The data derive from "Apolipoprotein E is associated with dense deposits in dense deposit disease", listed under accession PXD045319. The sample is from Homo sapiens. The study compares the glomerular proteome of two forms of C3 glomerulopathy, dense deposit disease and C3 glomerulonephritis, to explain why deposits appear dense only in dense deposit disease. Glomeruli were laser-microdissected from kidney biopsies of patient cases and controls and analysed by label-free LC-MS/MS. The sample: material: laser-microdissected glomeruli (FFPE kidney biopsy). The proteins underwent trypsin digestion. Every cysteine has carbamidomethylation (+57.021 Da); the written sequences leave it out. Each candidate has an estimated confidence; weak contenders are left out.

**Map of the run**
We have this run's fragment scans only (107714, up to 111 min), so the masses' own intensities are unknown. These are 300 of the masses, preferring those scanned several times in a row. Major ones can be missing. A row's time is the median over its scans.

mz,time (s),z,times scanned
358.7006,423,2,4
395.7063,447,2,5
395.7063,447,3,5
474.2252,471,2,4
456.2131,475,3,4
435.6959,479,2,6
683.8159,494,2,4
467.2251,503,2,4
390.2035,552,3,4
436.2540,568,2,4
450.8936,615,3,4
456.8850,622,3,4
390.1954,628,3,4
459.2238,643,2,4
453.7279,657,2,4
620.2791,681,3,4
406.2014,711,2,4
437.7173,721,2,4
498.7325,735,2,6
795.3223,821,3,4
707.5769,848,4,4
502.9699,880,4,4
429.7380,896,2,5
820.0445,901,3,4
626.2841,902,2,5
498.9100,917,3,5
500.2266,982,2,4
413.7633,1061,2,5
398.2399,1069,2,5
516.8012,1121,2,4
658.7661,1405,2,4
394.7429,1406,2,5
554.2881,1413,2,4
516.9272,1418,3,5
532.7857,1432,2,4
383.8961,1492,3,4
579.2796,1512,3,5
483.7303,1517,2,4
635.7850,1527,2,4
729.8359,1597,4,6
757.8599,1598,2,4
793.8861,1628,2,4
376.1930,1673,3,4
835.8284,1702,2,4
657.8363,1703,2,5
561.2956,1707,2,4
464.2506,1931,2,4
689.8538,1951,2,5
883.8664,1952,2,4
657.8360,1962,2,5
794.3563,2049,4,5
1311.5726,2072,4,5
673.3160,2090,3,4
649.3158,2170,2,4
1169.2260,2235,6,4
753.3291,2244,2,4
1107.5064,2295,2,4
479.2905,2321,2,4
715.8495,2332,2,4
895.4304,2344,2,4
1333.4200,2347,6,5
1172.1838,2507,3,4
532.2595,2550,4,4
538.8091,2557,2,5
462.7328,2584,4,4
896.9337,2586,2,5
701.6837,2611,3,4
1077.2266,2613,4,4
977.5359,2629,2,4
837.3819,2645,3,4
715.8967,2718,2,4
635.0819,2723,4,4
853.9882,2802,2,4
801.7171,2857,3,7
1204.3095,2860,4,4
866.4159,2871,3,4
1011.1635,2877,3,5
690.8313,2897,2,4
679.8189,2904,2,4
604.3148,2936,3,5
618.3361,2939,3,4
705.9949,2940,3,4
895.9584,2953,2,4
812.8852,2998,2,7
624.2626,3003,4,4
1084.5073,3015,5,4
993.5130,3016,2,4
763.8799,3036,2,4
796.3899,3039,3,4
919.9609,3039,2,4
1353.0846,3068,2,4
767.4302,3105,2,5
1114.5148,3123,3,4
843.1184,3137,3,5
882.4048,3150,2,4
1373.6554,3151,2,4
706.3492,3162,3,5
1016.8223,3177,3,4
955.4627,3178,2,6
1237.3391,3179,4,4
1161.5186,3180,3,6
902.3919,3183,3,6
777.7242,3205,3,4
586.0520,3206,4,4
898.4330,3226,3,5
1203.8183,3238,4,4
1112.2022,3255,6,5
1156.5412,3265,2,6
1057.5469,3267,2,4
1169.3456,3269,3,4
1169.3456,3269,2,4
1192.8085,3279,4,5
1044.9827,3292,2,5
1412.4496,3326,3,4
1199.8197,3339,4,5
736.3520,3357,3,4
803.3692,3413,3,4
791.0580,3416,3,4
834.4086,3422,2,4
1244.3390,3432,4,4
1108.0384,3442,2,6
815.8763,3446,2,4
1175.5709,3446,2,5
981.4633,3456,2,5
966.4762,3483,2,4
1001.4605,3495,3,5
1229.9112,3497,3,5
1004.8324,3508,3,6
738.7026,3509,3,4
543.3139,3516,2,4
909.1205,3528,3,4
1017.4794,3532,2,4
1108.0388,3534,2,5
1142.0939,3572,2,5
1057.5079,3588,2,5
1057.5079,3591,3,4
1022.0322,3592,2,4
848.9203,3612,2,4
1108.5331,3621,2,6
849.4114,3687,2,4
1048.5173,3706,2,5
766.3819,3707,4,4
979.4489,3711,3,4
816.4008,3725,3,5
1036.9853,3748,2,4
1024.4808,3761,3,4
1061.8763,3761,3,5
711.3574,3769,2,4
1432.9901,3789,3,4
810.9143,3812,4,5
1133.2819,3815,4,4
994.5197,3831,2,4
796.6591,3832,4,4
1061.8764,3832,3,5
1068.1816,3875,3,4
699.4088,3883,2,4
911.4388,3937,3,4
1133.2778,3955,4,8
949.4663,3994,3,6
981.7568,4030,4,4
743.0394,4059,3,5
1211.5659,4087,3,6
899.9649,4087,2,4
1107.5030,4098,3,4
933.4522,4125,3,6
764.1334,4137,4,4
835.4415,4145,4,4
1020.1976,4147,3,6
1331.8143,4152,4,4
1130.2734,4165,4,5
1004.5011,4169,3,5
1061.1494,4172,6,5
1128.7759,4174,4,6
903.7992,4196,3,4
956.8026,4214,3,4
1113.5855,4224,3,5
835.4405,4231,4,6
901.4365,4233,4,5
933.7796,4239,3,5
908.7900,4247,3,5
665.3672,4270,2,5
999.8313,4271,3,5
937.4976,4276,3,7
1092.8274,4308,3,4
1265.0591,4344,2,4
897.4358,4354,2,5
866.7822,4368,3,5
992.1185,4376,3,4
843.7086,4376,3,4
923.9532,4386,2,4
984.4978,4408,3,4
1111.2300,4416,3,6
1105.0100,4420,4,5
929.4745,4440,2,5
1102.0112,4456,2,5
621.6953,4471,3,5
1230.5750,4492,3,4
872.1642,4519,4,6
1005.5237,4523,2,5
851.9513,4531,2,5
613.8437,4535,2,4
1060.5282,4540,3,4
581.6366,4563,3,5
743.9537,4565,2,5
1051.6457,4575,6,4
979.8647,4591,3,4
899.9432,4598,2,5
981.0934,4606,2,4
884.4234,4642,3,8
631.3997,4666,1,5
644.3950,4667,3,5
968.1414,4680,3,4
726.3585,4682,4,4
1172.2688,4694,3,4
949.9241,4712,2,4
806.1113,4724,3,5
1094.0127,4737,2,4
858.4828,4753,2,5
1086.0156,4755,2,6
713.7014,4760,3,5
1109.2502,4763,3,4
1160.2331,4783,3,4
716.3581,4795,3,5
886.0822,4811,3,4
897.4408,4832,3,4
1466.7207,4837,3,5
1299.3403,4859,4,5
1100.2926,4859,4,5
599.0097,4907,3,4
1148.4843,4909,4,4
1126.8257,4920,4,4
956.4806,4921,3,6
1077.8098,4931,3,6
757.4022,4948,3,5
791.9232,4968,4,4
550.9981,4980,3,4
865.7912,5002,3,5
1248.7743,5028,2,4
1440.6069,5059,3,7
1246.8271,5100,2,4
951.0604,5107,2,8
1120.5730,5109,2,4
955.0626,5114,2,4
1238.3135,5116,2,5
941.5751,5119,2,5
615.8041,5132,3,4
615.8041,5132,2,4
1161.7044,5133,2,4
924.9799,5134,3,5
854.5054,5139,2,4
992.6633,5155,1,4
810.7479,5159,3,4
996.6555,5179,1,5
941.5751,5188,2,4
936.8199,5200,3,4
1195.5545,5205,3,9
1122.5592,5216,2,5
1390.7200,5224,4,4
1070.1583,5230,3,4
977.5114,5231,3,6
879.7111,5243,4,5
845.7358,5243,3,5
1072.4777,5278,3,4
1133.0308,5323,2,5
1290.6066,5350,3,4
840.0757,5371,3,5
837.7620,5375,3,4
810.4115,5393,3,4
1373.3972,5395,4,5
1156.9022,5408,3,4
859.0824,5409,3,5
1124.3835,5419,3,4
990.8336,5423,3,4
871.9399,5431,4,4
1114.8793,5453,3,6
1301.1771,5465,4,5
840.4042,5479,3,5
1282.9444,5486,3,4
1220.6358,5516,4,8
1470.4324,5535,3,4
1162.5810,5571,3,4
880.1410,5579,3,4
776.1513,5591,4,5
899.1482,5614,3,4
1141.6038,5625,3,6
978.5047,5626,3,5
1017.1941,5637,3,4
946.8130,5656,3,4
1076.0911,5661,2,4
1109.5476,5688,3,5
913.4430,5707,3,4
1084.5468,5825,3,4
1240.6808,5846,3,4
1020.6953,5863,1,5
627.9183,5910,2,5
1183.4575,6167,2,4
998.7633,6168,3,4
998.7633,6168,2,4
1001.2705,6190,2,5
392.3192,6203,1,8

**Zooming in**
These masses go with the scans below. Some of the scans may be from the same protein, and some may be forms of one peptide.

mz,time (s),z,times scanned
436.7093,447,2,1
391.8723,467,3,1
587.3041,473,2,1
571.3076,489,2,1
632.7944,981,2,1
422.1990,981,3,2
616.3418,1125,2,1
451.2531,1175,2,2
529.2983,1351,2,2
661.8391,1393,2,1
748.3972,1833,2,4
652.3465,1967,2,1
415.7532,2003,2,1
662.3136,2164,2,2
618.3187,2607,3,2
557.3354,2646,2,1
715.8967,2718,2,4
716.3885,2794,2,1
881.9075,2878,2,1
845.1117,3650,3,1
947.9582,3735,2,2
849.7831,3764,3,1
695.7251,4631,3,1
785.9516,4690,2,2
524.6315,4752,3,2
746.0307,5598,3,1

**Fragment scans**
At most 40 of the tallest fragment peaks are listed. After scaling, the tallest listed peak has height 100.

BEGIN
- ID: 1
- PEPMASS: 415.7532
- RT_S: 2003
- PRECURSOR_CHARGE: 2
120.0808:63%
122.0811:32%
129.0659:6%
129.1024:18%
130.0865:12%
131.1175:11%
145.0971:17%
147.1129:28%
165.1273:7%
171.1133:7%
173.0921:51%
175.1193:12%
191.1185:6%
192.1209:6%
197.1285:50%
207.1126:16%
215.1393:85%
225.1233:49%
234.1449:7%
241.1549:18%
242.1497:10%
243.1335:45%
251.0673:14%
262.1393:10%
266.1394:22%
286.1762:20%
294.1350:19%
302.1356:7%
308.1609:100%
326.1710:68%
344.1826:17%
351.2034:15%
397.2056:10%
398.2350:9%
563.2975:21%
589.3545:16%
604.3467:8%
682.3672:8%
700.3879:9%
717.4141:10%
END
Plausible peptides:
* LQLELSK	fairly confident
Marked peaks: 129.1024 y1-H2O, 130.0865 y1-NH3, 147.1129 y1, 225.1233 b2-NH3, 234.1449 y2, 242.1497 b2, 286.1762 y5-H2O(2+), 589.3545 y5, 700.3879 y6-NH3, 717.4141 y6

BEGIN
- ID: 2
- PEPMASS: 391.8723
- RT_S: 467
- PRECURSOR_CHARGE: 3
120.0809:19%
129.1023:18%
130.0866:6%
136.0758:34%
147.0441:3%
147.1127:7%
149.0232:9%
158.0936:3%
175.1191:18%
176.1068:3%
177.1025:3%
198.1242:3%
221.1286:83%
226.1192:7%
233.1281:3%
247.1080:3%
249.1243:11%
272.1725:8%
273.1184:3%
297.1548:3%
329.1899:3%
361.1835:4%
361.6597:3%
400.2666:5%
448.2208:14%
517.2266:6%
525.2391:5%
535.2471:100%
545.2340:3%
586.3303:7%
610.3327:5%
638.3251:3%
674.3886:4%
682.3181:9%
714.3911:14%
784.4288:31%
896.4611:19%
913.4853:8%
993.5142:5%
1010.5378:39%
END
Plausible peptides:
* YPQAGAGEKPR	confident
Marked peaks: 136.0758 immonium Y, 158.0936 y1-NH3, 175.1191 y1, 233.1281 a2, 272.1725 y2, 297.1548 int. PQA, 329.1899 y6(2+), 361.1835 a3, 400.2666 y3, 586.3303 y5, 714.3911 y7, 896.4611 y9-NH3, 913.4853 y9, 993.5142 y10-NH3, 1010.5378 y10

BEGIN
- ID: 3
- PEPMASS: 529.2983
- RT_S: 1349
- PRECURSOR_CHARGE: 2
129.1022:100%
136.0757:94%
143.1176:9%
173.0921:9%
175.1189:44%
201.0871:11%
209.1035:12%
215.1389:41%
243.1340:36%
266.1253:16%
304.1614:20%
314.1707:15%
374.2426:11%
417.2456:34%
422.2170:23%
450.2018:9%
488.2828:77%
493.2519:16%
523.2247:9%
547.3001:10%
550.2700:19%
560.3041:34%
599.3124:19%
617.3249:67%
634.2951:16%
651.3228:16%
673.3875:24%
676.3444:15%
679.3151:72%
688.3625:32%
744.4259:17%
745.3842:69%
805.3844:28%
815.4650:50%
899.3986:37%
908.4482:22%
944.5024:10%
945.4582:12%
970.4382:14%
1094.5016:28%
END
Plausible peptides:
* LEAALGEAK[+27.9949]K	fairly confident
Marked peaks: 129.1022 y1-H2O, 215.1389 a2, 243.1340 b2, 314.1707 b3, 374.2426 y3, 560.3041 y5, 673.3875 y6, 744.4259 y7, 815.4650 y8, 944.5024 y9

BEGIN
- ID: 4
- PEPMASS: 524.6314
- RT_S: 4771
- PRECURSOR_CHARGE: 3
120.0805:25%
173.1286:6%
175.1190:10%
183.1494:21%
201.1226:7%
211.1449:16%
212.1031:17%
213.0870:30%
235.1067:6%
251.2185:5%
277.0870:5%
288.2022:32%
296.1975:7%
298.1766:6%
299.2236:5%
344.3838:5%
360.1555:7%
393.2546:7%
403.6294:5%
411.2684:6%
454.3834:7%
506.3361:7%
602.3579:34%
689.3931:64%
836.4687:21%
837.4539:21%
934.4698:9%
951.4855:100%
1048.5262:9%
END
Plausible peptides:
* ISLPLPN[+0.9840]FSSLNLR	tentative
Marked peaks: 120.0805 immonium F, 173.1286 a2, 175.1190 y1, 183.1494 int. LP-CO, 201.1226 b2, 211.1449 int. LP, 213.0870 int. PN[+0.9840], 235.1067 int. FS, 288.2022 y2, 296.1975 b3-H2O, 298.1766 int. SLP, 360.1555 int. PN[+0.9840]F, 393.2546 b4-H2O, 506.3361 b5-H2O, 602.3579 y5, 689.3931 y6, 836.4687 y7, 934.4698 y8-NH3, 951.4855 y8, 1048.5262 y9

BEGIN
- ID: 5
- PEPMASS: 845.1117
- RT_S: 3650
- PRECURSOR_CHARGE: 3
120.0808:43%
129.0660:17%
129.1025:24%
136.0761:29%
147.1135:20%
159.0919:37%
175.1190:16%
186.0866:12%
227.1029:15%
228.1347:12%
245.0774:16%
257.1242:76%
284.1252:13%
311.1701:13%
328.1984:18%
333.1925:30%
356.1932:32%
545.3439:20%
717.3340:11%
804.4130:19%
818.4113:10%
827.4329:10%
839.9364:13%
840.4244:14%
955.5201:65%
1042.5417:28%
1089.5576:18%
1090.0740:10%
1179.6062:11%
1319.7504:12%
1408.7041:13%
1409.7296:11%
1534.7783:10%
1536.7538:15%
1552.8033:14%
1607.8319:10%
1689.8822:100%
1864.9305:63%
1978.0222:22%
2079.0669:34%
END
Plausible peptides:
* AGQVVTIWAAGAGATHSPPTDLVWK	confident
Marked peaks: 129.0660 b2, 129.1025 y1-H2O, 147.1135 y1, 159.0919 immonium W, 186.0866 int. GQ, 228.1347 int. QV, 257.1242 b3, 328.1984 a4, 333.1925 y2, 356.1932 b4, 545.3439 y4, 804.4130 y16(2+), 839.9364 y17(2+), 955.5201 y8, 1042.5417 y9, 1089.5576 y21(2+), 1179.6062 y10, 1408.7041 y13, 1536.7538 y15, 1607.8319 y16, 1864.9305 y18, 1978.0222 y19, 2079.0669 y20

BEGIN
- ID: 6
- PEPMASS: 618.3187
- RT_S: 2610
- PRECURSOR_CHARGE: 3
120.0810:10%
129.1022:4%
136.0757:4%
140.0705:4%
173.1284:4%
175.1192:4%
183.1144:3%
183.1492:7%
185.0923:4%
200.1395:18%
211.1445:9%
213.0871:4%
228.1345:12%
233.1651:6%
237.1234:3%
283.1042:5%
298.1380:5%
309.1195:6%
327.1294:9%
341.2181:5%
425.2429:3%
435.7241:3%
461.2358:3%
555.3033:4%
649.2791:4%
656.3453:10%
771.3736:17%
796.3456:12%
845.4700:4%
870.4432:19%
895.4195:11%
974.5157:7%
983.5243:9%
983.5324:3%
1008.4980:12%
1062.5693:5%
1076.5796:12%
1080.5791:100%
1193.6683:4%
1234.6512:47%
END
Plausible peptides:
* ETNLDSLPLVDTHSK[+27.9949]R	fairly confident
Marked peaks: 175.1192 y1, 183.1492 int. LP-CO, 200.1395 int. NL-CO, 211.1445 int. LP, 213.0871 b2-H2O, 228.1345 int. NL, 327.1294 b3-H2O, 435.7241 y7(2+), 555.3033 y4, 656.3453 y5, 771.3736 y6, 870.4432 y7, 983.5243 y8, 1062.5693 y9-H2O, 1080.5791 y9, 1193.6683 y10

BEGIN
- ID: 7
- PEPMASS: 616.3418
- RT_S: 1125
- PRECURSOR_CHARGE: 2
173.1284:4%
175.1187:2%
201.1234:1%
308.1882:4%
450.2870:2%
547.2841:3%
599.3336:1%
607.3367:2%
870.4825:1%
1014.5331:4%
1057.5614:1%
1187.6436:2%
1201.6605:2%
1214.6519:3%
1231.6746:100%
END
Plausible peptides:
* SLGSALRPSTSR	fairly confident
Marked peaks: 173.1284 a2, 175.1187 y1, 201.1234 b2, 547.2841 y5, 607.3367 prec-H2O(2+), 870.4825 y8-NH3, 1014.5331 y10-NH3, 1057.5614 b11, 1231.6746 prec

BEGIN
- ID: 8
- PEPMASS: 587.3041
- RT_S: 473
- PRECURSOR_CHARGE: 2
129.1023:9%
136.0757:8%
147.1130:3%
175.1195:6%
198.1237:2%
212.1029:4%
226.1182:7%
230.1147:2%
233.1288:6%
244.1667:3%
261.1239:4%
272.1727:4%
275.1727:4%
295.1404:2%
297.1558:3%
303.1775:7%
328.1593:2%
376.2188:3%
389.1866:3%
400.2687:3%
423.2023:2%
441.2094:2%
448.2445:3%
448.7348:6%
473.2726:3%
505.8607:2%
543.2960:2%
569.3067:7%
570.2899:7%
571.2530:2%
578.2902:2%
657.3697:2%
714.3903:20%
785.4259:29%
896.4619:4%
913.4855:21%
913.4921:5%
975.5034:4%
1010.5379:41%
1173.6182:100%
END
The same neutral mass as scan 2, in a different charge state and at about the same time. The peaks in common include that scan's y1, y2, y3, y7, y9 and y10.
Plausible peptides:
* YPQAGAGEKPR	confident
Marked peaks: 136.0757 immonium Y, 175.1195 y1, 198.1237 int. PQ-CO, 226.1182 int. PQ, 233.1288 a2, 261.1239 b2, 272.1727 y2, 297.1558 int. PQA, 389.1866 b3, 400.2687 y3, 448.2445 y9-H2O(2+), 448.7348 y9-NH3(2+), 569.3067 y5-NH3, 571.2530 b6-NH3, 657.3697 y6, 714.3903 y7, 785.4259 y8, 896.4619 y9-NH3, 913.4855 y9, 1010.5379 y10

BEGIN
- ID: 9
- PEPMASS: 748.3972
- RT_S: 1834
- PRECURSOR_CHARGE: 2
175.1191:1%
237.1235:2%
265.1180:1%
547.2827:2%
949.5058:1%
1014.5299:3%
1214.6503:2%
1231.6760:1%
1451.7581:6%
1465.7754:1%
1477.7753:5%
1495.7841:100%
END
Plausible peptides:
* TYSLGSALRPSTSR	tentative
Marked peaks: 175.1191 y1, 237.1235 a2, 265.1180 b2, 547.2827 y5, 949.5058 b9, 1014.5299 y10-NH3, 1214.6503 y12-NH3, 1231.6760 y12, 1495.7841 prec

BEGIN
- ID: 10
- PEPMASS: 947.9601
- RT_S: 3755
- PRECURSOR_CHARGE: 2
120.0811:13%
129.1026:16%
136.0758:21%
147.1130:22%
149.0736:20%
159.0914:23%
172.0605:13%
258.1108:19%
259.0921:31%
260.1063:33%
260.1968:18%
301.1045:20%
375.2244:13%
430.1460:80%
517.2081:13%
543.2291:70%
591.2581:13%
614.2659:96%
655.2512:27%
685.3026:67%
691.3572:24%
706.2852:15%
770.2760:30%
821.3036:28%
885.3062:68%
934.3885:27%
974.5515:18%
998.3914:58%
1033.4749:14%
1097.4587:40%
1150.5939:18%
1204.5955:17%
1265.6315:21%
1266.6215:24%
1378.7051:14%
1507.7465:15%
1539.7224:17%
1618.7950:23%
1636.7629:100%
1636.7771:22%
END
Plausible peptides:
* MQQQ[+0.9840]LDEYQELLDIK	confident
Marked peaks: 129.1026 y1-H2O, 136.0758 immonium Y, 147.1130 y1, 260.1063 b2, 260.1968 y2, 375.2244 y3, 517.2081 b4, 1150.5939 y9, 1265.6315 y10, 1378.7051 y11, 1507.7465 y12, 1618.7950 y13-NH3

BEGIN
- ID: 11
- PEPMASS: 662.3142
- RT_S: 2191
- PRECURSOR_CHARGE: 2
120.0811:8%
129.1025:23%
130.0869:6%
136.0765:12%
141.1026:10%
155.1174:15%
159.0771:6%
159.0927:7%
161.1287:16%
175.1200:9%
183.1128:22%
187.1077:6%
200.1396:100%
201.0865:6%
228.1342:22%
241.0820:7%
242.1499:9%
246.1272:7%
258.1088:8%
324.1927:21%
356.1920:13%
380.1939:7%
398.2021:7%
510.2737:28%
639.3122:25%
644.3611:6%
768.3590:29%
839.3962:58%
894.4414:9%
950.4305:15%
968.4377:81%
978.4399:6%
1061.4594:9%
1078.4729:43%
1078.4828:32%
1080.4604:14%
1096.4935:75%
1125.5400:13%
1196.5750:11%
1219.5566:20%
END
Plausible peptides: no confident match

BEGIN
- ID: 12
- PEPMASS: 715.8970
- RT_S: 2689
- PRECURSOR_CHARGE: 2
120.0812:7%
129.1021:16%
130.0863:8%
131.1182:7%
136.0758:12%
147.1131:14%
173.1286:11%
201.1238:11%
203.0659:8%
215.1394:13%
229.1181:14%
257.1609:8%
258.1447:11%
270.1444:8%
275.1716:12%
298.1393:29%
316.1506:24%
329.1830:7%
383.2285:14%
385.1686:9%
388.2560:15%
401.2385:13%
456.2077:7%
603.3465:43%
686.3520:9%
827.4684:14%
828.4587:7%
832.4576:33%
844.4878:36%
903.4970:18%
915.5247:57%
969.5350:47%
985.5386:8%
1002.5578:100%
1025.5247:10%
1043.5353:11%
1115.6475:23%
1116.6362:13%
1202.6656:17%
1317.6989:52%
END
Plausible peptides:
* IDSLSAQLSQLQK	confident
Marked peaks: 129.1021 y1-H2O, 130.0863 y1-NH3, 147.1131 y1, 201.1238 a2, 203.0659 int. DS, 229.1181 b2, 257.1609 y2-H2O, 258.1447 y2-NH3, 275.1716 y2, 298.1393 b3-H2O, 316.1506 b3, 329.1830 int. QLS, 388.2560 y3, 603.3465 y5, 827.4684 y7-NH3, 844.4878 y7, 915.5247 y8, 985.5386 y9-NH3, 1002.5578 y9, 1025.5247 b10-H2O, 1043.5353 b10, 1115.6475 y10, 1202.6656 y11, 1317.6989 y12

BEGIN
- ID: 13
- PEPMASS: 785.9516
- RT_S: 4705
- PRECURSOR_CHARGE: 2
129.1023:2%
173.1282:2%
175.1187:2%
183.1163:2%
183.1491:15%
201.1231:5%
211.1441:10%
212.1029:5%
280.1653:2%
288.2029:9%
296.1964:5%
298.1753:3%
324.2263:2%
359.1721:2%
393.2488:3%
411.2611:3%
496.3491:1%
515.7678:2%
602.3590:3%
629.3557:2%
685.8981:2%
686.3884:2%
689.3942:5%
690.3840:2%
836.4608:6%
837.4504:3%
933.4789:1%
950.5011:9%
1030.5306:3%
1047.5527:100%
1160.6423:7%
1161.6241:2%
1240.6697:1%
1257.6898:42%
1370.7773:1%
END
Plausible peptides:
* ISLPLPNFSSLNLR	confident
Marked peaks: 173.1282 a2, 175.1187 y1, 183.1163 b2-H2O, 183.1491 int. LP-CO, 201.1231 b2, 211.1441 int. LP, 212.1029 int. PN, 280.1653 int. SLP-H2O, 288.2029 y2, 296.1964 b3-H2O, 298.1753 int. SLP, 324.2263 int. LPL, 359.1721 int. PNF, 393.2488 b4-H2O, 411.2611 b4, 515.7678 y9-NH3(2+), 602.3590 y5, 629.3557 y11(2+), 685.8981 y12(2+), 689.3942 y6, 836.4608 y7, 933.4789 y8-NH3, 950.5011 y8, 1030.5306 y9-NH3, 1047.5527 y9, 1160.6423 y10, 1240.6697 y11-NH3, 1257.6898 y11, 1370.7773 y12

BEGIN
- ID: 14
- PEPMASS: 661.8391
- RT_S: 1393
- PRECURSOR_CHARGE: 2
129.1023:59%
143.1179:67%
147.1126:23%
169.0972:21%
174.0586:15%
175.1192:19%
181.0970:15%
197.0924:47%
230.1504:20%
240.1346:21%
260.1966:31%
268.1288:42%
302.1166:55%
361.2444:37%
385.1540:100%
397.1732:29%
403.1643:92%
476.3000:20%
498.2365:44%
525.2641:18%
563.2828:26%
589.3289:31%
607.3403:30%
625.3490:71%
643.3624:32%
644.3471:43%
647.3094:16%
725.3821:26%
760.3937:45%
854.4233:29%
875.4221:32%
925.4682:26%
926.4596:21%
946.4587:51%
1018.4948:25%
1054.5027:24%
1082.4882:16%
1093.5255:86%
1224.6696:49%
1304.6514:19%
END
Plausible peptides:
* SK[+14.0157]FADLSEAANR	fairly confident
Marked peaks: 175.1192 y1, 230.1504 b2, 563.2828 b5, 647.3094 y6, 760.3937 y7, 875.4221 y8, 946.4587 y9, 1093.5255 y10

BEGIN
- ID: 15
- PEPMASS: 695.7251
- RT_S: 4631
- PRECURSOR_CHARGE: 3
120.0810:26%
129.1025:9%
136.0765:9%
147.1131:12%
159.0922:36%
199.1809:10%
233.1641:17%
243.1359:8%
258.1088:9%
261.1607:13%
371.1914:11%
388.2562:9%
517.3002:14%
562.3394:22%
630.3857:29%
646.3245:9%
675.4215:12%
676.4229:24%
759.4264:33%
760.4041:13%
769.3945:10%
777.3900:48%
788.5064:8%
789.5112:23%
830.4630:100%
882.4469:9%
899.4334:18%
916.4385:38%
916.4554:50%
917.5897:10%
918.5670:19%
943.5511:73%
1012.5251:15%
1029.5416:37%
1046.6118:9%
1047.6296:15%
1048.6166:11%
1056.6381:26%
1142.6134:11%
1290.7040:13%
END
Plausible peptides:
* FLEQQNK[+27.9949]ILLAELEQLK	fairly confident
Marked peaks: 120.0810 immonium F, 129.1025 y1-H2O, 147.1131 y1, 233.1641 a2, 243.1359 int. LE, 258.1088 int. EQ, 261.1607 b2, 371.1914 int. LEQ, 388.2562 y3, 517.3002 y4, 630.3857 y5, 646.3245 b5, 759.4264 y6, 830.4630 y7, 899.4334 b7-NH3, 916.4554 b7, 943.5511 y8, 1012.5251 b8-NH3, 1029.5416 b8, 1056.6381 y9, 1142.6134 b9

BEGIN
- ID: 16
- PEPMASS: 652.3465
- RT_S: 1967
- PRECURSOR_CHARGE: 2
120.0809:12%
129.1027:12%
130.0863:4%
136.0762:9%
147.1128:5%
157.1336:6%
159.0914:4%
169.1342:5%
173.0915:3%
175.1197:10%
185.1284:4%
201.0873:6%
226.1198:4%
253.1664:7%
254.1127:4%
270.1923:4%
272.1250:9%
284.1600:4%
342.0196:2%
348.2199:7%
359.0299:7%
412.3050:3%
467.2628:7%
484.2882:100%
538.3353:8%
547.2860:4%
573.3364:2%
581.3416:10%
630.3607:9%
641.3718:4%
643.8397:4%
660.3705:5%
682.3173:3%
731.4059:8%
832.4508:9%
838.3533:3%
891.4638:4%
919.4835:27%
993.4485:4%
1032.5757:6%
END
Plausible peptides:
* EAALSTALSEK[+27.9949]R	fairly confident
* EAALSTALS[+27.9949]EKR	doubtful
Marked peaks (top candidate): 173.0915 a2, 175.1197 y1, 201.0873 b2, 254.1127 b3-H2O, 272.1250 b3, 547.2860 y4, 643.8397 prec-NH3(2+), 660.3705 y5, 731.4059 y6, 832.4508 y7, 919.4835 y8, 1032.5757 y9

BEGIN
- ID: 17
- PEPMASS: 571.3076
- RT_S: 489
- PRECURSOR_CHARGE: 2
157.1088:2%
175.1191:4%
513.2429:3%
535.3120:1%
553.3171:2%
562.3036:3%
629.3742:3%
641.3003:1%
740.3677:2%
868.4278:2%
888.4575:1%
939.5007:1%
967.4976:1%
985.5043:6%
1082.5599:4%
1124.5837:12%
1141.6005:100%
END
Plausible peptides:
* RPSGDQVQVR	confident
Marked peaks: 157.1088 y1-H2O, 175.1191 y1, 513.2429 b5, 562.3036 prec-H2O(2+), 629.3742 y5, 641.3003 b6, 740.3677 b7, 868.4278 b8, 888.4575 y8, 939.5007 a9, 967.4976 b9, 985.5043 y9, 1141.6005 prec

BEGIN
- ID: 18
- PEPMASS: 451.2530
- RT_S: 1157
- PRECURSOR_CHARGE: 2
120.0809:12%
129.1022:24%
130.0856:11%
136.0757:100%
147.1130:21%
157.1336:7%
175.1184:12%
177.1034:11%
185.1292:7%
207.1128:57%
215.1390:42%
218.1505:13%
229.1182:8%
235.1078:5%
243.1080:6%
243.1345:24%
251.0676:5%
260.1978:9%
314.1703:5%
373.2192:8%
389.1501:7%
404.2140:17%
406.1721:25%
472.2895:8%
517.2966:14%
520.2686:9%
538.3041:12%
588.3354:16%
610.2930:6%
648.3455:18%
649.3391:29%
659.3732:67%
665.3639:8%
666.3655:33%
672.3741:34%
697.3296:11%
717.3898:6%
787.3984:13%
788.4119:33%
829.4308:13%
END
Relative to scan 3, the neutral mass is about 156.09 Da lighter. Shared peaks include that scan's b2 and b3. Moved by the same mass: scan 3's y3 to 218.1505 (y2 here), y5 to 404.2140 (y4 here), y6 to 517.2966 (y5 here), y7 to 588.3354 (y6 here), y8 to 659.3732 (y7 here).
Plausible peptides:
* LEAALGEAK	confident
Marked peaks: 129.1022 y1-H2O, 130.0856 y1-NH3, 147.1130 y1, 215.1390 a2, 218.1505 y2, 243.1345 b2, 314.1703 b3, 404.2140 y4, 517.2966 y5, 588.3354 y6, 659.3732 y7, 788.4119 y8

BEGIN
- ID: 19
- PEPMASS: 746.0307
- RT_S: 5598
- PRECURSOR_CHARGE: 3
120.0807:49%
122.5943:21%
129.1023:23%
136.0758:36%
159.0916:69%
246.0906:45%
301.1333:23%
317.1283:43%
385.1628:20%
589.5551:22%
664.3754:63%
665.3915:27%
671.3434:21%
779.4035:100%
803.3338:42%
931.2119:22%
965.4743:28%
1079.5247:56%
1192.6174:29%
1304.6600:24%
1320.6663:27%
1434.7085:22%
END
Plausible peptides:
* NMAWNWIQLNWDYLVNR	confident
Marked peaks: 136.0758 immonium Y, 159.0916 immonium W, 246.0906 b2, 317.1283 b3, 664.3754 y5, 779.4035 y6, 803.3338 b6, 965.4743 y7, 1079.5247 y8, 1192.6174 y9, 1320.6663 y10

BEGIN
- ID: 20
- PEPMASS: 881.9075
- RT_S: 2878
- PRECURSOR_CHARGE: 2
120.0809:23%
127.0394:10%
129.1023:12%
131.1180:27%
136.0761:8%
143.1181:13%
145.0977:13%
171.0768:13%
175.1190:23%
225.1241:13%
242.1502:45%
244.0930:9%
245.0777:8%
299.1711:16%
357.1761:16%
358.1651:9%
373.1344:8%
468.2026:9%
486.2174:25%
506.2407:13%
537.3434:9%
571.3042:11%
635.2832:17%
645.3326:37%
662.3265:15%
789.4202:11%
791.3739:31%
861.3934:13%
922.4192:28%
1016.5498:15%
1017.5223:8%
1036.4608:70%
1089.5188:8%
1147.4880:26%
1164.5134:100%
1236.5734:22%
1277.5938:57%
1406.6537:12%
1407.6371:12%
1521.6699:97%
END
Plausible peptides:
* LQDEIQNMK[+27.9949]EEMAR	fairly confident
Marked peaks: 175.1190 y1, 225.1241 b2-NH3, 242.1502 b2, 244.0930 int. QD, 245.0777 int. DE, 357.1761 b3, 373.1344 int. QDE, 486.2174 b4, 506.2407 y4, 635.2832 y5, 791.3739 y6, 922.4192 y7, 1036.4608 y8, 1147.4880 y9-NH3, 1164.5134 y9, 1277.5938 y10, 1406.6537 y11, 1521.6699 y12

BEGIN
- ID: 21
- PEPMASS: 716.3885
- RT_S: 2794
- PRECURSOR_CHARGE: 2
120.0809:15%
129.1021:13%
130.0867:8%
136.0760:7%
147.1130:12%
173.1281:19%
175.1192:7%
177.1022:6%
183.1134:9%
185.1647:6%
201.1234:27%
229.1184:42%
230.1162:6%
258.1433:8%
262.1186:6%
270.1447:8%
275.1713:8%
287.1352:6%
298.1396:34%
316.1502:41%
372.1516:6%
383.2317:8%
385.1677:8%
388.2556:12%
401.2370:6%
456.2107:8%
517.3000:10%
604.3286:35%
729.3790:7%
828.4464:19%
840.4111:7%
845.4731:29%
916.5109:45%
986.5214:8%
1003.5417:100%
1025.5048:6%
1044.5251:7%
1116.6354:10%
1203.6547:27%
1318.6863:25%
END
Against scan 12, the neutral mass is about 0.98 Da heavier. Shared peaks include that scan's b2, b3, y1, y2 and y3. Shifted by that mass: that scan's b10 to 1044.5251, y5 to 604.3286, y7 to 845.4731, y8 to 916.5109, y9 to 1003.5417.
Plausible peptides:
* IDSLSAQLSQ[+0.9840]LQK	confident
Marked peaks: 129.1021 y1-H2O, 130.0867 y1-NH3, 147.1130 y1, 201.1234 a2, 229.1184 b2, 258.1433 y2-NH3, 275.1713 y2, 287.1352 int. SAQ, 298.1396 b3-H2O, 316.1502 b3, 388.2556 y3, 517.3000 y4, 604.3286 y5, 828.4464 b8, 845.4731 y7, 916.5109 y8, 986.5214 y9-NH3, 1003.5417 y9, 1044.5251 b10, 1116.6354 y10, 1203.6547 y11, 1318.6863 y12

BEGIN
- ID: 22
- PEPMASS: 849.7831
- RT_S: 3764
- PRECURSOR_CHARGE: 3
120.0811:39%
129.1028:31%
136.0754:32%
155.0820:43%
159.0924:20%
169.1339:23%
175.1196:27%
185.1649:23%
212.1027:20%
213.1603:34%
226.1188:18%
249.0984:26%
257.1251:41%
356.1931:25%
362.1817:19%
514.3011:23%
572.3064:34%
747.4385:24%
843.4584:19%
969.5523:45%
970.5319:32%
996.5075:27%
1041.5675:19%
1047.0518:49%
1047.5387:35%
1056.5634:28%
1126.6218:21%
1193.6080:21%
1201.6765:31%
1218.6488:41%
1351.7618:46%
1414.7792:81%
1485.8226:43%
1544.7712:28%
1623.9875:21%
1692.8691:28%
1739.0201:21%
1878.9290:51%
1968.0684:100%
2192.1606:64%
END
Plausible peptides: unassigned

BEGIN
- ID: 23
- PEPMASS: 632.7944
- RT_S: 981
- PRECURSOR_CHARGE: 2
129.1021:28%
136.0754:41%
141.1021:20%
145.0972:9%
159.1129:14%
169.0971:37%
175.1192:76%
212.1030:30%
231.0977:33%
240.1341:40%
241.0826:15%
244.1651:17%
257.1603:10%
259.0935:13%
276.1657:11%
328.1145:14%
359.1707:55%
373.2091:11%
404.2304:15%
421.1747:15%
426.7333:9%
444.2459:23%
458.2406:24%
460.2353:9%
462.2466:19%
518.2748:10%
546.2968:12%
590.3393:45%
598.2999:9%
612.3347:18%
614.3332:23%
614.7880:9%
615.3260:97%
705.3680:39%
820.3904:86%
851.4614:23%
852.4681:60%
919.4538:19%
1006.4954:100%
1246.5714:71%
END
Plausible peptides:
* EESVDDKWTR	confident
Marked peaks: 175.1192 y1, 231.0977 a2, 241.0826 b2-H2O, 259.0935 b2, 276.1657 y2, 328.1145 b3-H2O, 460.2353 y7(2+), 462.2466 y3, 590.3393 y4, 705.3680 y5, 820.3904 y6, 919.4538 y7, 1006.4954 y8

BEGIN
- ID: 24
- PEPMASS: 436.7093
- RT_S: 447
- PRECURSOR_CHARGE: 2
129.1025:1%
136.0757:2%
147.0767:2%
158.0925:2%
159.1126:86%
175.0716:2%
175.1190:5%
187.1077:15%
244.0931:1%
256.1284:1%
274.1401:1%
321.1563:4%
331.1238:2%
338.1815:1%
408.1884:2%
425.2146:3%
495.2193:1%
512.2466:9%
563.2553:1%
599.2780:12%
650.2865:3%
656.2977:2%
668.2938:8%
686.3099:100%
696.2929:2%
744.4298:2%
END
Plausible peptides:
* SVSSSSYR	confident
Marked peaks: 136.0757 immonium Y, 147.0767 int. SS-CO, 158.0925 y1-NH3, 159.1126 a2, 175.0716 int. SS, 175.1190 y1, 187.1077 b2, 256.1284 b3-H2O, 274.1401 b3, 321.1563 y2-NH3, 338.1815 y2, 408.1884 y3-NH3, 425.2146 y3, 495.2193 y4-NH3, 512.2466 y4, 599.2780 y5, 668.2938 y6-H2O, 686.3099 y6

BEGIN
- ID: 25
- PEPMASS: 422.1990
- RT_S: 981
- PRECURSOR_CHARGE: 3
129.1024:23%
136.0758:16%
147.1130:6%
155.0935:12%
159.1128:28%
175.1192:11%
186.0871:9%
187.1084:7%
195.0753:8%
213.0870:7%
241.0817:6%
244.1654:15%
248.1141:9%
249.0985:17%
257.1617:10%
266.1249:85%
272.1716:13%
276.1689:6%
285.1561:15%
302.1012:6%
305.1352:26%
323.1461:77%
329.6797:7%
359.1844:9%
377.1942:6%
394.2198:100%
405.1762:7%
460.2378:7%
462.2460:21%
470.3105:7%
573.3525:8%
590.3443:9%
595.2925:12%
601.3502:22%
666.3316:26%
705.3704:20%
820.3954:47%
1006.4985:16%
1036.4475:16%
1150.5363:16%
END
Same neutral mass as scan 23, in a different charge state and at about the same time. The peaks in common include that scan's y1, y2, y3, y4, y5, y6, y7(2+) and y8.
Plausible peptides:
* EESVDDKWTR	confident
Marked peaks: 175.1192 y1, 241.0817 b2-H2O, 276.1689 y2, 460.2378 y7(2+), 462.2460 y3, 590.3443 y4, 705.3704 y5, 820.3954 y6, 1006.4985 y8

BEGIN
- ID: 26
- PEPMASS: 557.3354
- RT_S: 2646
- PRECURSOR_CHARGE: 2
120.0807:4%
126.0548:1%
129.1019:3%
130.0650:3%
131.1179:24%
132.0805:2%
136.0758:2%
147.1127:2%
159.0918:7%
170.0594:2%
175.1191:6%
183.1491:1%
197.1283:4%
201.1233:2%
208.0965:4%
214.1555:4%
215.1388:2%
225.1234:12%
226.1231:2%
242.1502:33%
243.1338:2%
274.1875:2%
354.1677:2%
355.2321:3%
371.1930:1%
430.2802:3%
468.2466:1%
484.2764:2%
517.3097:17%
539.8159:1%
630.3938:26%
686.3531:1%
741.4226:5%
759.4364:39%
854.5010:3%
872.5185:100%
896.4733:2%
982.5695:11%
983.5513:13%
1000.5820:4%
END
Relative to scan 1, this peptide measures about 283.16 Da heavier. Recurring here: that scan's b2. Shifted by that mass: that scan's y1 to 430.2802 (y3 here), y2 to 517.3097 (y4 here), y5 to 872.5185 (y7 here), y6 to 1000.5820 (y8 here).
Plausible peptides:
* LQLELSK[+27.9949]VR	fairly confident
Marked peaks: 175.1191 y1, 201.1233 int. LS, 214.1555 a2, 215.1388 int. LE-CO, 225.1234 b2-NH3, 242.1502 b2, 243.1338 int. LE, 274.1875 y2, 355.2321 b3, 371.1930 int. QLE, 430.2802 y3, 484.2764 b4, 517.3097 y4, 630.3938 y5, 741.4226 y6-H2O, 759.4364 y6, 872.5185 y7, 982.5695 y8-H2O, 983.5513 y8-NH3, 1000.5820 y8

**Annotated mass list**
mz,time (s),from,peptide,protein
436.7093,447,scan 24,SVSSSSYR,VIM
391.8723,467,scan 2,YPQAGAGEKPR,ENPEP
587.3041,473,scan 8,YPQAGAGEKPR,ENPEP
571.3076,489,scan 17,RPSGDQVQVR,ENPEP
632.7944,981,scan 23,EESVDDKWTR,ENPEP
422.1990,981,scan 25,EESVDDKWTR,ENPEP
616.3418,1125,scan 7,SLGSALRPSTSR,VIM
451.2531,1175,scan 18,LEAALGEAK,LMNA
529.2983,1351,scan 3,LEAALGEAK[+27.9949]K,LMNA
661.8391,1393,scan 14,SK[+14.0157]FADLSEAANR,VIM
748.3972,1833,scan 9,TYSLGSALRPSTSR (uncertain),"VIM, if the peptide is right"
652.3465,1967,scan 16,EAALSTALSEK[+27.9949]R (site uncertain),LMNA
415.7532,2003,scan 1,LQLELSK,LMNA (or a close relative)
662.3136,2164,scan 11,not assigned,-
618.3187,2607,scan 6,ETNLDSLPLVDTHSK[+27.9949]R,VIM
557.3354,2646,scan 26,LQLELSK[+27.9949]VR,LMNA
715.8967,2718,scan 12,IDSLSAQLSQLQK,LMNA
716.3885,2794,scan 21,IDSLSAQLSQ[+0.9840]LQK,LMNA
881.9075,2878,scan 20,LQDEIQNMK[+27.9949]EEMAR,VIM
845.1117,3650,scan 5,AGQVVTIWAAGAGATHSPPTDLVWK,LMNA
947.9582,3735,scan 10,MQQQ[+0.9840]LDEYQELLDIK,LMNA
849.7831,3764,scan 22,not assigned,-
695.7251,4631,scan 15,FLEQQNK[+27.9949]ILLAELEQLK,VIM
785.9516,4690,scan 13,ISLPLPNFSSLNLR,VIM
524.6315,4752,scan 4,ISLPLPN[+0.9840]FSSLNLR (only a guess),"VIM, if the peptide is right"
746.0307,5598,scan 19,NMAWNWIQLNWDYLVNR,ENPEP

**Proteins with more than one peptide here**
- Scans 1, 3, 5, 10, 12, 16, 18, 21 and 26: 8 peptides of Prelamin-A/C (LMNA, P02545). These scans cover residues 102-110, 145-156, 172-181, 299-311, 352-366 and 491-515 of its 664 residues. 1 of the peptides could also come from a close relative.
- Scans 2, 8, 17, 19, 23 and 25: 4 peptides of Glutamyl aminopeptidase (ENPEP, Q07075). These scans cover residues 149-158, 264-273, 865-881 and 915-925 of its 957 residues.
- Scans 6, 7, 13, 14, 15, 20 and 24: 7 peptides of Vimentin (VIM, P08670). These scans cover residues 5-12, 39-50, 123-139, 293-304, 365-378 and 411-440 of its 466 residues. Scans 4 and 9 may belong here too.